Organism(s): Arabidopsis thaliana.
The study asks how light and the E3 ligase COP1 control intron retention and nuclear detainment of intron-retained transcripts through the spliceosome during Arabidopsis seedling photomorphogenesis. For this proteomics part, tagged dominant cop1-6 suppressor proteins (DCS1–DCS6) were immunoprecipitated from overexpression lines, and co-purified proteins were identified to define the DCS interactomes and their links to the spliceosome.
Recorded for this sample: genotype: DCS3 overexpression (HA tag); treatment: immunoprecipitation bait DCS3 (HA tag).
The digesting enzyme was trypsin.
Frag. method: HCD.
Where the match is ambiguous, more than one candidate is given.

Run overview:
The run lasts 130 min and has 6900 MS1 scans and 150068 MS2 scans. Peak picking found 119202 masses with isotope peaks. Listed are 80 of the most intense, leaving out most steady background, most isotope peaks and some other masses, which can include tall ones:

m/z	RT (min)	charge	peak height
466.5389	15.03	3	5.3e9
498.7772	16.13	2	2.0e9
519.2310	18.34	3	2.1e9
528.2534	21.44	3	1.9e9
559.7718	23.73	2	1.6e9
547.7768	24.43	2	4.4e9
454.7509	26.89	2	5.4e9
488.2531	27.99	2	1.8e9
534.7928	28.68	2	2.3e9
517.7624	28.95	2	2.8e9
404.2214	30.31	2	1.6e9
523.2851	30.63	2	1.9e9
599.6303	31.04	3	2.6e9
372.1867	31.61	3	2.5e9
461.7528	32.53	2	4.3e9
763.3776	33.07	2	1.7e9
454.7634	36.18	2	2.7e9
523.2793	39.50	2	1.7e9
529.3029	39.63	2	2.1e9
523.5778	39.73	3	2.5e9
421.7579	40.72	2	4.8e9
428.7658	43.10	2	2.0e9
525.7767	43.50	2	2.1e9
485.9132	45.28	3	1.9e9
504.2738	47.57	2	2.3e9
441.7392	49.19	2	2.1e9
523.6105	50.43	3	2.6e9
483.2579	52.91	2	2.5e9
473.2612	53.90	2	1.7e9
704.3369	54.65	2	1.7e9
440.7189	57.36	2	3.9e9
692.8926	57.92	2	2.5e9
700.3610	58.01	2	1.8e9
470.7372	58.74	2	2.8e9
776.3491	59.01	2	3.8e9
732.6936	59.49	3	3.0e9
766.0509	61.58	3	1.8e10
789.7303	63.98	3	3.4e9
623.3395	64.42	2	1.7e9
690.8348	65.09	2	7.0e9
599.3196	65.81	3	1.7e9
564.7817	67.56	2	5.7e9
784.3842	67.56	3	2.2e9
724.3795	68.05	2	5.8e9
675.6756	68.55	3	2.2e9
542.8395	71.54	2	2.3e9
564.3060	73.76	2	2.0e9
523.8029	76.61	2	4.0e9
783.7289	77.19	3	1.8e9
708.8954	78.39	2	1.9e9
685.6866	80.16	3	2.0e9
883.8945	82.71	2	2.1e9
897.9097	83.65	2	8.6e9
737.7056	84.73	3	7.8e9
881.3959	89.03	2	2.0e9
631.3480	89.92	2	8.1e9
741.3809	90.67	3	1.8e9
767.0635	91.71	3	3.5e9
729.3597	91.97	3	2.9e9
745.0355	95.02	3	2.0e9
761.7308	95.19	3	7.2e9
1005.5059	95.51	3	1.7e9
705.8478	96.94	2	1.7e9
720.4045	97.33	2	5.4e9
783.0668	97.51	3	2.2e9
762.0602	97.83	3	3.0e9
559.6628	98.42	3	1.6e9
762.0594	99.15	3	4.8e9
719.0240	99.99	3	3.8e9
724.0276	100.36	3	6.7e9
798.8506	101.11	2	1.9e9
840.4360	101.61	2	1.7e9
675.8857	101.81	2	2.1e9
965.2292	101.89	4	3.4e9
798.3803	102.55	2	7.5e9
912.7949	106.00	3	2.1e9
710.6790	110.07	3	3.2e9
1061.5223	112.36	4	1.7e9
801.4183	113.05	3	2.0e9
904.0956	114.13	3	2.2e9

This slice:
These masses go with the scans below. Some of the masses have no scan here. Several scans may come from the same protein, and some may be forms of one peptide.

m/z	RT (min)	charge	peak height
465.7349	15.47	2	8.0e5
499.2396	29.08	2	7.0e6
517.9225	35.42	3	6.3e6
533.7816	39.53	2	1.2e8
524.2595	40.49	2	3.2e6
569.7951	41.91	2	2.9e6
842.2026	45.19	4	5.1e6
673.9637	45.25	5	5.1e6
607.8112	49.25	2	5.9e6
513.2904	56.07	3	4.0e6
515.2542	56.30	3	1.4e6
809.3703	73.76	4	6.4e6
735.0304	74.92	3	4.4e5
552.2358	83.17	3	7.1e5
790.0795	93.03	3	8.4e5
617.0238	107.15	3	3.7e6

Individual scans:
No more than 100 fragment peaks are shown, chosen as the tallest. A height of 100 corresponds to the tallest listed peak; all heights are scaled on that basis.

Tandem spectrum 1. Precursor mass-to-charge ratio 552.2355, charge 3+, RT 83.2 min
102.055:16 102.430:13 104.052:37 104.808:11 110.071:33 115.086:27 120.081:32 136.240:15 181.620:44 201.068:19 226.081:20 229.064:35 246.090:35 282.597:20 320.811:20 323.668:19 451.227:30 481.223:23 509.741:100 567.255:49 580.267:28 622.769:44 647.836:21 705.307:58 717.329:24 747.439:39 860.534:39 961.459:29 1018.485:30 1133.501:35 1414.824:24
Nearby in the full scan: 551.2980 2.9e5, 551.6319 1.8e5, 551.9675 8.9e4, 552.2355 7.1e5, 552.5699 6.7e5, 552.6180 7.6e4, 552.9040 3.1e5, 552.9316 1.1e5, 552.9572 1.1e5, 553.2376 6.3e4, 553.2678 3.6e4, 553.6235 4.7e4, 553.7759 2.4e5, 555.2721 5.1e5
Peptide call: MNFEDGPFHEFER (high)
Peaks accounted for: y3 at 451.227, y4 at 580.267, y5 at 717.329, y7 at 961.459, y7(2+) at 481.223, y8 at 1018.485, y8(2+) at 509.741, y9 at 1133.501, y9(2+) at 567.255, y11(2+) at 705.307, b2 at 246.090, y10-H2O(2+) at 622.769, b2-NH3 at 229.064, imm(E) at 102.055, imm(M) at 104.052, imm(H) at 110.071, imm(F) at 120.081

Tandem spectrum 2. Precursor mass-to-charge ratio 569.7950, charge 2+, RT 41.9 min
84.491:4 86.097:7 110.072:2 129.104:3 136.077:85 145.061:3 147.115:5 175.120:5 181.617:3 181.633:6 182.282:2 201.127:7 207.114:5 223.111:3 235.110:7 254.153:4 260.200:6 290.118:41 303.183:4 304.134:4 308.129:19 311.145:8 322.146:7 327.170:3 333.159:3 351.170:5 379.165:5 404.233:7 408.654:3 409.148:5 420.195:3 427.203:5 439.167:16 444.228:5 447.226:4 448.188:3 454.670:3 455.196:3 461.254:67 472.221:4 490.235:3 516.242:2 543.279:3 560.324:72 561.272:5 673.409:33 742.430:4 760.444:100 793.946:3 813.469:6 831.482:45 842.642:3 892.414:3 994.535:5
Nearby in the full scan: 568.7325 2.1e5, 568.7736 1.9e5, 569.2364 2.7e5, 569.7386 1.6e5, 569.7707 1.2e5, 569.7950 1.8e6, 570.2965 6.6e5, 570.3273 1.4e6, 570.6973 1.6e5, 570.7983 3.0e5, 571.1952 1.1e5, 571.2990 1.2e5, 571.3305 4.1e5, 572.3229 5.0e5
Peptide call: GSYASLVGTQR (high)
Peaks accounted for: y1 at 175.120, y2 at 303.183, y3 at 404.233, y4 at 461.254, y5 at 560.324, y6 at 673.409, y7 at 760.444, y8 at 831.482, b2 at 145.061, b3 at 308.129, b4 at 379.165, y4-NH3 at 444.228, y7-H2O at 742.430, y8-H2O at 813.469, b3-H2O at 290.118, b5-H2O at 448.188, b6-H2O at 561.272, a4 at 351.170, internal SL at 201.127, internal YA-CO at 207.114, internal YA at 235.110, internal SYA-H2O at 304.134, internal SYA at 322.146, imm(L/I) at 86.097, imm(Y) at 136.077

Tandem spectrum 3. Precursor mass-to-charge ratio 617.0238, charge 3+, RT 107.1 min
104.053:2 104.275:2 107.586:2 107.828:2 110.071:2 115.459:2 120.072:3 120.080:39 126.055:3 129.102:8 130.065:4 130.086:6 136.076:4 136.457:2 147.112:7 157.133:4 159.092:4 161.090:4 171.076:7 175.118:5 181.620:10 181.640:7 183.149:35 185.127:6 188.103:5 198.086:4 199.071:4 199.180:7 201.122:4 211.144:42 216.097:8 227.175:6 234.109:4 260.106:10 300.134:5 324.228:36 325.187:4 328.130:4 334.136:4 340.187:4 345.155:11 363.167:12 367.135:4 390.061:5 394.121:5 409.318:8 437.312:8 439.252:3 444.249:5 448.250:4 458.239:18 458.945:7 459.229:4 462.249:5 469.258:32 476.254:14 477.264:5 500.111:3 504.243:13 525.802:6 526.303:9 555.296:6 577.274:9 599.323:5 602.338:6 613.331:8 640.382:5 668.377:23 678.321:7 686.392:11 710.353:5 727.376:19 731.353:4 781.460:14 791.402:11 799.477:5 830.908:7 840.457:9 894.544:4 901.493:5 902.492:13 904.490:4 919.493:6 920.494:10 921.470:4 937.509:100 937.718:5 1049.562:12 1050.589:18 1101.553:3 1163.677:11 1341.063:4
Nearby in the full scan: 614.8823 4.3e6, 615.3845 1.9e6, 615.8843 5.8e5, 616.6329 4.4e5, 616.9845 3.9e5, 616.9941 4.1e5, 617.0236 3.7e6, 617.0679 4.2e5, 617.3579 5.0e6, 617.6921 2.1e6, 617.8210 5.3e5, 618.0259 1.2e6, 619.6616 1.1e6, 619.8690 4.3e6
Peptide call: QSFLPLILPINHDTLK (high)
Peaks accounted for: y1 at 147.112, y5 at 613.331, y6 at 727.376, y7 at 840.457, y8 at 937.509, y8(2+) at 469.258, y9 at 1050.589, y9(2+) at 525.802, y10 at 1163.677, b2 at 216.097, b3 at 363.167, b4 at 476.254, b6 at 686.392, b7 at 799.477, y1-H2O at 129.102, y1-NH3 at 130.086, y6-NH3 at 710.353, y8-H2O at 919.493, y8-NH3 at 920.494, b2-H2O at 198.086, b2-NH3 at 199.071, b3-H2O at 345.155, b4-H2O at 458.239, b4-NH3 at 459.229, b5-H2O at 555.296, b6-H2O at 668.377, b7-H2O at 781.460, b8-H2O at 894.544, a2 at 188.103, internal LP-CO at 183.149, internal LI-CO at 199.180, internal LP at 211.144, internal LI at 227.175, internal LPL at 324.228, internal PIN at 325.187, internal NHD at 367.135, internal LPLI at 437.312, internal PINH at 462.249, internal PINHD at 577.274, internal PINHDT at 678.321, imm(H) at 110.071, imm(F) at 120.080

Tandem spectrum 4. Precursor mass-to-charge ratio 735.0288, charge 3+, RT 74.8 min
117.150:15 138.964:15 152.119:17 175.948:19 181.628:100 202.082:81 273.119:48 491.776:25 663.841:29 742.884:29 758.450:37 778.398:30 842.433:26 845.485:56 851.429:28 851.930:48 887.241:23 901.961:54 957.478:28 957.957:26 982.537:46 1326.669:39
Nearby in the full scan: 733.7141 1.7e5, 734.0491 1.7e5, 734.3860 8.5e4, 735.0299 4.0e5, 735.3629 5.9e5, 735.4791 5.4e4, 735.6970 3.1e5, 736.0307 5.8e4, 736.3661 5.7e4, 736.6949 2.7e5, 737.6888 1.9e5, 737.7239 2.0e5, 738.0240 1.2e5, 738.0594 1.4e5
Peptide call: SNAQTFDIADSAHSGLVNTVR (fairly high)
Peaks accounted for: y7 at 758.450, y8 at 845.485, y9 at 982.537, y9(2+) at 491.776, y13 at 1326.669, y13(2+) at 663.841, y16(2+) at 851.429, y17(2+) at 901.961, b2 at 202.082, b3 at 273.119, y16-H2O(2+) at 842.433, y18-NH3(2+) at 957.478, y16(2+) isotope at 851.930

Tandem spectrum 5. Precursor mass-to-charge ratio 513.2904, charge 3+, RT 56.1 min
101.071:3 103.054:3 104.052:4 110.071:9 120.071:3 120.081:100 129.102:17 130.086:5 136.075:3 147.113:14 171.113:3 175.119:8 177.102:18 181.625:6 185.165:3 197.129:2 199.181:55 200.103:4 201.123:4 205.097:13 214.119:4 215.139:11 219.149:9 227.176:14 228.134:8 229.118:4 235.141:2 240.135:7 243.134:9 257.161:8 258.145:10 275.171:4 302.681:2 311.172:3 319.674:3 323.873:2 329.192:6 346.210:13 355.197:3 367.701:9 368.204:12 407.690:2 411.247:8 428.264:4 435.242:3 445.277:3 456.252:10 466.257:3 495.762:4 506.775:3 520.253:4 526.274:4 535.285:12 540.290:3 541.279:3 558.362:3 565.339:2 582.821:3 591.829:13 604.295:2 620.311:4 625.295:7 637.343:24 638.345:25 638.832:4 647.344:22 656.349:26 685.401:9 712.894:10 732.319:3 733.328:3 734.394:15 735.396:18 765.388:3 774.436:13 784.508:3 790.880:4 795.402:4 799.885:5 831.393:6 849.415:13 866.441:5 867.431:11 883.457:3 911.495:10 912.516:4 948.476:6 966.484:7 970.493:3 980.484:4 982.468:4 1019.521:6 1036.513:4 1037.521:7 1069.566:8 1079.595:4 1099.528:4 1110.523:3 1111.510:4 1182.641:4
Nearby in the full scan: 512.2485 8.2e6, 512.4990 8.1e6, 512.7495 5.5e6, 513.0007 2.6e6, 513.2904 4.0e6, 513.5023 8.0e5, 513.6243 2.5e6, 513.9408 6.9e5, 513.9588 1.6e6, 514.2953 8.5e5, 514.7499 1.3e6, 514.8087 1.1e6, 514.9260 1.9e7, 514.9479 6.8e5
Peptide call: IIELGTHSELVAQK (high)
Peaks accounted for: y1 at 147.113, y2 at 275.171, y3 at 346.210, y4 at 445.277, y5 at 558.362, y7 at 774.436, y8 at 911.495, y8(2+) at 456.252, y9(2+) at 506.775, y10 at 1069.566, y10(2+) at 535.285, y11 at 1182.641, y11(2+) at 591.829, y12(2+) at 656.349, y13(2+) at 712.894, b2 at 227.176, y1-H2O at 129.102, y1-NH3 at 130.086, y2-H2O at 257.161, y2-NH3 at 258.145, y11-H2O(2+) at 582.821, y12-H2O(2+) at 647.344, a2 at 199.181, imm(Q) at 101.071, imm(H) at 110.071
Looks chimeric with: FGFVETQKEDMPPEHVR [z=4] - y1 at 175.119, b2 at 205.097, y3 at 411.247, y4 at 540.290, y5 at 637.343, y6 at 734.394

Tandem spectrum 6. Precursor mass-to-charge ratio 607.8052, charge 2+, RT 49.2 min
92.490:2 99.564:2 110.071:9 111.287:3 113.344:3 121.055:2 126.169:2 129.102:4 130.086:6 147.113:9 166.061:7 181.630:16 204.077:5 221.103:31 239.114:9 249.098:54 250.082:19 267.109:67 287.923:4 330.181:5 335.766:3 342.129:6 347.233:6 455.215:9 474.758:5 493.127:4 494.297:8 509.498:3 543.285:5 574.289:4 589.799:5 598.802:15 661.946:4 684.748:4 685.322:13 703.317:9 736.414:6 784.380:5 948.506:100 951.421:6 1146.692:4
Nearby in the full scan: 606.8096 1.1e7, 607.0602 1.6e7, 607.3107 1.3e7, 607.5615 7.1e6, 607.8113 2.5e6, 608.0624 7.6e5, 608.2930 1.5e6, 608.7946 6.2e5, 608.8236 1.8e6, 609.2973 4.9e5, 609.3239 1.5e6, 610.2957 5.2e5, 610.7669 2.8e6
Peptide call: EHPDELFTVK (high)
Peaks accounted for: y1 at 147.113, y3 at 347.233, y4 at 494.297, y8 at 948.506, y8(2+) at 474.758, y9(2+) at 543.285, b2 at 267.109, y1-H2O at 129.102, y1-NH3 at 130.086, b2-H2O at 249.098, b8-H2O at 951.421, a2 at 239.114, parent-H2O(2+) at 598.802, internal PDE at 342.129, internal PDEL at 455.215, imm(H) at 110.071

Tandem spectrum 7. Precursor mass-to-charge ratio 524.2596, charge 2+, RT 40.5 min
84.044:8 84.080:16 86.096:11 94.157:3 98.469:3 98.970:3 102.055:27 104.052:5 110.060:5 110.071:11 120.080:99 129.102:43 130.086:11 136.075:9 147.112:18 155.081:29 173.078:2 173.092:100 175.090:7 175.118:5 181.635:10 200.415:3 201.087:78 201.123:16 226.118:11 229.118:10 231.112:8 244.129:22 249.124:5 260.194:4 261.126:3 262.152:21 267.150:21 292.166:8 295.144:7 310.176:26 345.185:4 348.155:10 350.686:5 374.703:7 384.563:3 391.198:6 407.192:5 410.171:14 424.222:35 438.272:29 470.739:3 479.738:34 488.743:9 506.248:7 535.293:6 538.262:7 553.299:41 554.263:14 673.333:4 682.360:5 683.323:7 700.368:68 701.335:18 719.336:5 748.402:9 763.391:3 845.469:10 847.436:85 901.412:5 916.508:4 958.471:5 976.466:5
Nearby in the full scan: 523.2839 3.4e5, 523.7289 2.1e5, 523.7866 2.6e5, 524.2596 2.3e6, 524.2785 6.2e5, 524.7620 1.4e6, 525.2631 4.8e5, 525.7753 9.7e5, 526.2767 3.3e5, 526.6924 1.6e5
Peptide call: AEFFDKYK (high)
Peaks accounted for: y1 at 147.112, y2 at 310.176, y3 at 438.272, y4 at 553.299, y5 at 700.368, y5(2+) at 350.686, y6 at 847.436, y6(2+) at 424.222, y7(2+) at 488.743, b2 at 201.087, b3 at 348.155, b7 at 901.412, y1-H2O at 129.102, y1-NH3 at 130.086, y2-H2O at 292.166, y4-H2O at 535.293, y5-H2O at 682.360, y7-H2O at 958.471, y7-H2O(2+) at 479.738, a2 at 173.092, internal DK at 244.129, internal FF-CO at 267.150, internal FF at 295.144, internal FDK at 391.198, internal DKY at 407.192, internal FFD at 410.171, internal FDKY at 554.263, imm(E-H2O) at 84.044, imm(K-NH3) at 84.080, imm(E) at 102.055, imm(F) at 120.080, imm(Y) at 136.075

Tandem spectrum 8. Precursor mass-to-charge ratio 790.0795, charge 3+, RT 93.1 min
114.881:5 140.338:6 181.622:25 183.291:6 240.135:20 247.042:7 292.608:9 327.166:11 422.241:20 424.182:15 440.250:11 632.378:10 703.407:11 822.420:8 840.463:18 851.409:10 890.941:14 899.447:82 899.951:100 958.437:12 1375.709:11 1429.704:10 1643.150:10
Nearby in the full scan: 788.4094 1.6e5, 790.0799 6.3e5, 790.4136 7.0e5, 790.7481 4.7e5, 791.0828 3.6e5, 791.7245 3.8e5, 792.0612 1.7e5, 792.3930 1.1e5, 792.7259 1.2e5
Peptide call: GSIISIPGGPDGGGSYIHASALVSR (low)
Peaks accounted for: y6 at 632.378, y7 at 703.407, y8 at 840.463, y17(2+) at 822.420, y19(2+) at 899.447, y19-NH3(2+) at 890.941, b3-H2O at 240.135, b5-H2O at 440.250, internal PGGPD at 424.182, y19(2+) isotope at 899.951

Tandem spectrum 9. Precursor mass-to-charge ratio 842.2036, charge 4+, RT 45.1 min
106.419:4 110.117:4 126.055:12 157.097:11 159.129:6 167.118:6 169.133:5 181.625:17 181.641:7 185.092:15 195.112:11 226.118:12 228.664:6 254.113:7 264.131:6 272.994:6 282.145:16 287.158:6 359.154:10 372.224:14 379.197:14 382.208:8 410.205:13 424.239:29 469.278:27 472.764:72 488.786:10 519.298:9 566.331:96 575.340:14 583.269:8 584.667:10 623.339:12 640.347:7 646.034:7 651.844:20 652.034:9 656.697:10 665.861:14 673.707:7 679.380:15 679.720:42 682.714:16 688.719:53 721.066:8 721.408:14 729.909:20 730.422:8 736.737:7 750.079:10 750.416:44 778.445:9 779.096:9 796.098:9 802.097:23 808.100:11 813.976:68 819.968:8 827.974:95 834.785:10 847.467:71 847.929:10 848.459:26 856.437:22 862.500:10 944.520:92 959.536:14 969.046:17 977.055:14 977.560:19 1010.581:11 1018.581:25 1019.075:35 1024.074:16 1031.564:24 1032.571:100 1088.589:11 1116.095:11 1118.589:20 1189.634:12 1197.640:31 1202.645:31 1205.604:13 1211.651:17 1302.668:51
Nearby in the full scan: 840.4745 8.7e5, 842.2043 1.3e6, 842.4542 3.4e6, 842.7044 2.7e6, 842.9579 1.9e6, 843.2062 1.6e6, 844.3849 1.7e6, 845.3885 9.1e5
Peptide call: RPSAPPTLREPQKPVPPSQPSSSPPPSPPPQK (high)
Peaks accounted for: y3 at 372.224, y4 at 469.278, y5 at 566.331, y7 at 750.416, y8 at 847.467, y8(2+) at 424.239, y9 at 944.520, y9(2+) at 472.764, y10 at 1031.564, y11 at 1118.589, y12 at 1205.604, y13 at 1302.668, y13(2+) at 651.844, y17(2+) at 856.437, b9(2+) at 488.786, b11 at 1202.645, b12(2+) at 665.861, b13(2+) at 729.909, b14(2+) at 778.445, b14(3+) at 519.298, b15(2+) at 827.974, b16(3+) at 584.667, b18(3+) at 646.034, b19(2+) at 1032.571, b19(3+) at 688.719, b20(3+) at 721.066, b21(3+) at 750.079, b22(3+) at 779.096, b23(2+) at 1211.651, b23(3+) at 808.100, y17-NH3(2+) at 847.929, b9-NH3 at 959.536, b10-NH3 at 1088.589, b13-NH3(2+) at 721.408, b19-NH3(2+) at 1024.074, b21-NH3(2+) at 1116.095, internal PS-CO at 157.097, internal PP-CO at 167.118, internal PS at 185.092, internal PP at 195.112, internal PQ at 226.118, internal PPS at 282.145, internal PSSS at 359.154, internal SPPP at 379.197, internal PPSQ at 410.205

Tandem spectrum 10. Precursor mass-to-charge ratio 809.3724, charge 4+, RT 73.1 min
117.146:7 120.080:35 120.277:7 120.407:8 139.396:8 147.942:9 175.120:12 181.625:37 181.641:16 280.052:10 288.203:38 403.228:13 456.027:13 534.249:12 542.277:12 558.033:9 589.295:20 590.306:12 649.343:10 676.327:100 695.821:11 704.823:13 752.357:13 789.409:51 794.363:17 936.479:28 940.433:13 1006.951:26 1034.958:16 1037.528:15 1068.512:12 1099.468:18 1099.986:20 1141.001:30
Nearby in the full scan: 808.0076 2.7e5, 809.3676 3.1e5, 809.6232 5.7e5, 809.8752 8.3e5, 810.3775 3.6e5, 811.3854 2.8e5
Peptide call: VYAHAHDYHINSISNSSDGETFISADDLR (fairly high)
Peaks accounted for: y1 at 175.120, y2 at 288.203, y3 at 403.228, y5 at 589.295, y6 at 676.327, y7 at 789.409, y8 at 936.479, y9 at 1037.528, b5 at 542.277, b7 at 794.363, b12(2+) at 704.823, b19(2+) at 1034.958, b20(2+) at 1099.468, b12-H2O(2+) at 695.821, b13-H2O(2+) at 752.357, b17-NH3(2+) at 940.433, b21-H2O(2+) at 1141.001, imm(F) at 120.080

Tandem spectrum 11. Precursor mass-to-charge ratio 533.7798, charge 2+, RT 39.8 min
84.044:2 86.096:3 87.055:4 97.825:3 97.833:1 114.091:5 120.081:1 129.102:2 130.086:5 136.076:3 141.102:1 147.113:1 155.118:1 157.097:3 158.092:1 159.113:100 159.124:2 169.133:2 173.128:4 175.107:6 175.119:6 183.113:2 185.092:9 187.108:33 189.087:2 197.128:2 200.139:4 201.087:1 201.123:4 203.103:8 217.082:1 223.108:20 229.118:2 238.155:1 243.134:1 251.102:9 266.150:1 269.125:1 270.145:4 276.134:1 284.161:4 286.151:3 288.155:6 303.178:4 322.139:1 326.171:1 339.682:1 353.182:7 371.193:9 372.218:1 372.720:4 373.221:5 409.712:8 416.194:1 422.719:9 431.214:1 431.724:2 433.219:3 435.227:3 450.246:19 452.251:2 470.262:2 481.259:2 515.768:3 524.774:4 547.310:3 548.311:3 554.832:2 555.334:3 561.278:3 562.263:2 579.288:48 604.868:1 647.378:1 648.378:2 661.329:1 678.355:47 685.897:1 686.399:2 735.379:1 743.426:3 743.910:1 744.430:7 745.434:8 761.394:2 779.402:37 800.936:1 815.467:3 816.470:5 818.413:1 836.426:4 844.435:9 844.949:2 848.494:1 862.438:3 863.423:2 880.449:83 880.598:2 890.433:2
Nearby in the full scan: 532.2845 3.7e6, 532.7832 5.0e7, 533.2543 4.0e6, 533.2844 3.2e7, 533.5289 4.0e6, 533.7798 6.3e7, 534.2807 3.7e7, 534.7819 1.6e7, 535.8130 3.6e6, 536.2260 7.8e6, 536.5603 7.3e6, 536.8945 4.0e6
Peptide call: SVTTVEFQR (high)
Peaks accounted for: y1 at 175.119, y2 at 303.178, y3 at 450.246, y4 at 579.288, y5 at 678.355, y5(2+) at 339.682, y6 at 779.402, y7 at 880.449, b2 at 187.108, b3 at 288.155, y1-NH3 at 158.092, y2-NH3 at 286.151, y3-NH3 at 433.219, y4-H2O at 561.278, y4-NH3 at 562.263, y5-NH3 at 661.329, y6-H2O at 761.394, y7-H2O at 862.438, y7-NH3 at 863.423, y7-H2O(2+) at 431.724, y8-H2O(2+) at 481.259, b3-H2O at 270.145, b4-H2O at 371.193, b5-H2O at 470.262, a2 at 159.113, parent-H2O(2+) at 524.774, internal VT-CO at 173.128, internal TT-CO at 175.107, internal VT-H2O at 183.113, internal TT-H2O at 185.092, internal VT at 201.123, internal TT at 203.103, internal VE at 229.118, internal FQ at 276.134, internal TTVE at 431.214, imm(E-H2O) at 84.044, imm(F) at 120.081

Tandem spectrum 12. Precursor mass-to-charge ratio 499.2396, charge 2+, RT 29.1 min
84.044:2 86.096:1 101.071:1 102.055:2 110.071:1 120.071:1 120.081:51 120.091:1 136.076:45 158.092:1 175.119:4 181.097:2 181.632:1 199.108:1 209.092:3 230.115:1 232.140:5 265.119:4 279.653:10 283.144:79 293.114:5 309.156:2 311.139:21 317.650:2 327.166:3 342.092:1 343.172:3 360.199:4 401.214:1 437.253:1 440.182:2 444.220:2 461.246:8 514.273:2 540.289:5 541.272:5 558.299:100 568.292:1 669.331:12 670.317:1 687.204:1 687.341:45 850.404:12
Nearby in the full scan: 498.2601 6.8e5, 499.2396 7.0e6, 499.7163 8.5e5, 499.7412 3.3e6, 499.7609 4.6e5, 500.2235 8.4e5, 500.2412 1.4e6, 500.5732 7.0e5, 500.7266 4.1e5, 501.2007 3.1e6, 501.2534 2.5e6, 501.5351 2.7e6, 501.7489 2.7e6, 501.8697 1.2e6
Peptide call: FYEPTQGR (high)
Peaks accounted for: y1 at 175.119, y2 at 232.140, y3 at 360.199, y4 at 461.246, y5 at 558.299, y5(2+) at 279.653, y6 at 687.341, y7 at 850.404, b2 at 311.139, b3 at 440.182, y1-NH3 at 158.092, y3-NH3 at 343.172, y4-NH3 at 444.220, y5-H2O at 540.289, y5-NH3 at 541.272, y6-H2O at 669.331, y6-NH3 at 670.317, a2 at 283.144, internal PT-H2O at 181.097, internal PT at 199.108, internal TQ at 230.115, internal YE-CO at 265.119, internal YE at 293.114, internal PTQ-H2O at 309.156, internal PTQ at 327.166, imm(E-H2O) at 84.044, imm(Q) at 101.071, imm(E) at 102.055, imm(F) at 120.081, imm(Y) at 136.076

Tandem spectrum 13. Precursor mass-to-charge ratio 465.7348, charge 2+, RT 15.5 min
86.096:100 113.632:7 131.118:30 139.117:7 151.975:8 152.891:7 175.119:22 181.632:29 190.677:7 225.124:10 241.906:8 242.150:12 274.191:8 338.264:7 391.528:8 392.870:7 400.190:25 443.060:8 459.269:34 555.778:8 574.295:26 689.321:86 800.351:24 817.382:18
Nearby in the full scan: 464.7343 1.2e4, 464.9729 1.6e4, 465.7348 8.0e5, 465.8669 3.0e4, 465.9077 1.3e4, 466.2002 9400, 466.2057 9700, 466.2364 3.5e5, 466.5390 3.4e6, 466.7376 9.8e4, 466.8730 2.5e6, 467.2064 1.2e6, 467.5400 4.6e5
Peptide call: IQDDGQVR (high)
Peaks accounted for: y1 at 175.119, y2 at 274.191, y4 at 459.269, y5 at 574.295, y6 at 689.321, y7 at 817.382, b2 at 242.150, y7-NH3 at 800.351, y7-H2O(2+) at 400.190, b2-NH3 at 225.124, imm(L/I) at 86.096

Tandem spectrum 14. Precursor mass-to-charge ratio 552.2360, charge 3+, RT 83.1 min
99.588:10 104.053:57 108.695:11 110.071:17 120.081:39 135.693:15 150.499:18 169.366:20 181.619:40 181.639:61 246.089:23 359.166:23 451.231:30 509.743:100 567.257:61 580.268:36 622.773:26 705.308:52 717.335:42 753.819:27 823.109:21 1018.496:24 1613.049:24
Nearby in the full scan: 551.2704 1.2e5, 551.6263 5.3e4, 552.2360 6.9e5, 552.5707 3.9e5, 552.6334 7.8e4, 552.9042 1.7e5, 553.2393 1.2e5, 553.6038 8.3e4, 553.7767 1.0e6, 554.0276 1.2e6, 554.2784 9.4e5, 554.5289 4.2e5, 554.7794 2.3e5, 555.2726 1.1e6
The same precursor as scan 1 and at about the same time. The peaks in common include that scan's b2, y3, y4, y5, y8(2+), y9(2+) and y11(2+).
Peptide call: MNFEDGPFHEFER (high)
Peaks accounted for: y3 at 451.231, y4 at 580.268, y5 at 717.335, y5(2+) at 359.166, y8(2+) at 509.743, y9(2+) at 567.257, y11(2+) at 705.308, b2 at 246.089, y10-H2O(2+) at 622.773, y12-NH3(2+) at 753.819, imm(M) at 104.053, imm(H) at 110.071, imm(F) at 120.081

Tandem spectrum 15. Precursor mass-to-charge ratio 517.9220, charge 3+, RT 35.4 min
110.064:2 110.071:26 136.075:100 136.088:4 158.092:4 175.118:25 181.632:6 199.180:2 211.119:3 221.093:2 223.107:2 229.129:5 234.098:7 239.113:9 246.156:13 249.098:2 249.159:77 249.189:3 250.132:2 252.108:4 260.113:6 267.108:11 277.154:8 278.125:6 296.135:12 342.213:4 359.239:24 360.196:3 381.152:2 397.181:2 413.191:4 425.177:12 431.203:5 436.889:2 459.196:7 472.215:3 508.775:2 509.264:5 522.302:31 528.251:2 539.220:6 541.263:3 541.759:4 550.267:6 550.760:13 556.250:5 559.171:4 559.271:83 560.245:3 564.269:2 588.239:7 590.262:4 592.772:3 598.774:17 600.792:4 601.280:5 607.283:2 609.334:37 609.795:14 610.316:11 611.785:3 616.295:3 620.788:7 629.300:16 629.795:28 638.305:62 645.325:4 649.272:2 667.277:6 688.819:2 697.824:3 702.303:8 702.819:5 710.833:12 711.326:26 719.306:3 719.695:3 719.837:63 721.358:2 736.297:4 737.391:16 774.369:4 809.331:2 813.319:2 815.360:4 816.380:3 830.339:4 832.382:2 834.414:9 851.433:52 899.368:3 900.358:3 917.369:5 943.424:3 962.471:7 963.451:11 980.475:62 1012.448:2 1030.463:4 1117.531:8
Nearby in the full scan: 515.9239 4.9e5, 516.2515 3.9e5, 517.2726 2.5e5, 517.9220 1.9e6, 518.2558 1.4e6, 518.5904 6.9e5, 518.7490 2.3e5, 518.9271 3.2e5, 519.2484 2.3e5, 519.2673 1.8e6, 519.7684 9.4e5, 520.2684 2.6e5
Peptide call: LYGTHENQSYLAR (high)
Peaks accounted for: y1 at 175.118, y2 at 246.156, y3 at 359.239, y4 at 522.302, y5 at 609.334, y6 at 737.391, y7 at 851.433, y8 at 980.475, y9 at 1117.531, y9(2+) at 559.271, y10(2+) at 609.795, y11(2+) at 638.305, y12(2+) at 719.837, b2 at 277.154, b7 at 815.360, b8 at 943.424, b8(2+) at 472.215, b9 at 1030.463, y1-NH3 at 158.092, y2-NH3 at 229.129, y3-NH3 at 342.213, y6-H2O(2+) at 360.196, y7-NH3 at 834.414, y8-H2O at 962.471, y8-NH3 at 963.451, y9-H2O(2+) at 550.267, y9-NH3(2+) at 550.760, y10-H2O(2+) at 600.792, y10-NH3(2+) at 601.280, y11-H2O(2+) at 629.300, y11-NH3(2+) at 629.795, y12-H2O(2+) at 710.833, y12-NH3(2+) at 711.326, b9-H2O at 1012.448, a2 at 249.159, internal TH-CO at 211.119, internal YG at 221.093, internal TH at 239.113, internal HE-H2O at 249.098, internal HE at 267.108, internal GTH-H2O at 278.125, internal GTH at 296.135, internal HEN at 381.152, internal GTHE at 425.177, internal YGTH at 459.196, imm(H) at 110.071, imm(Y) at 136.075

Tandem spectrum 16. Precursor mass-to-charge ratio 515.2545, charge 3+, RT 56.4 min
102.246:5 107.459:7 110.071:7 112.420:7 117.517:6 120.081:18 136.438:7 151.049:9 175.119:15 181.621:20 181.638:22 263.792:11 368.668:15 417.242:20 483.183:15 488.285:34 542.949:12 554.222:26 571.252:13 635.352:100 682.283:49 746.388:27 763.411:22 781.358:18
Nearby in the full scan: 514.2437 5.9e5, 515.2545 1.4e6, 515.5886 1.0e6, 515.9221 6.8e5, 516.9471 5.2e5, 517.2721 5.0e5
Peptide call: DTHEAQVQFALER (high)
Peaks accounted for: y1 at 175.119, y3 at 417.242, y4 at 488.285, y5 at 635.352, y6 at 763.411, b4 at 483.183, b5 at 554.222, b6 at 682.283, b7 at 781.358, y6-NH3 at 746.388, imm(H) at 110.071, imm(F) at 120.081

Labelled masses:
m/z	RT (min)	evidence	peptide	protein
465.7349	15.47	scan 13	IQDDGQVR	TIM21
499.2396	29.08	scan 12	FYEPTQGR	ABCB28
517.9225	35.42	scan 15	LYGTHENQSYLAR	MSSP1
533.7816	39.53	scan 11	SVTTVEFQR	OHP2
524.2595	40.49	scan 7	AEFFDKYK	ABCB28
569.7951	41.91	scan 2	GSYASLVGTQR	ABCB28
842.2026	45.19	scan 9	RPSAPPTLREPQKPVPPSQPSSSPPPSPPPQK	OHP2
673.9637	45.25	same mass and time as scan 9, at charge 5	RPSAPPTLREPQKPVPPSQPSSSPPPSPPPQK	OHP2
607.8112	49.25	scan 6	EHPDELFTVK	PFK2
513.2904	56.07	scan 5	IIELGTHSELVAQK	ABCB28
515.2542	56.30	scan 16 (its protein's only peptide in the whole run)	DTHEAQVQFALER	At1g33170 (or a close relative) (rests on one peptide)
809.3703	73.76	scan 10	VYAHAHDYHINSISNSSDGETFISADDLR	PP2AB2
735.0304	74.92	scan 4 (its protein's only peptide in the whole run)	SNAQTFDIADSAHSGLVNTVR	SUN2 (rests on one peptide)
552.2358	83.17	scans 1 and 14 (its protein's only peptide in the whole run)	MNFEDGPFHEFER	DUF309 domain-containing protein (A0A178VWN8) (rests on one peptide)
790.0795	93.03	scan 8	GSIISIPGGPDGGGSYIHASALVSR (uncertain)	MSSP1, if the peptide is right
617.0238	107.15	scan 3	QSFLPLILPINHDTLK	PDIL5-2

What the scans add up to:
- Scans 2, 5, 7 and 12: 4 peptides of ABC transporter B family member 28 (ABCB28, Q8LPQ6). These scans cover residues 194-201, 521-528 and 686-710 of its 714 residues.
- Scans 9 and 11: 2 peptides of Light-harvesting complex-like protein OHP2, chloroplastic (OHP2, Q9FEC1). These scans cover residues 52-83 and 91-99 of its 172 residues.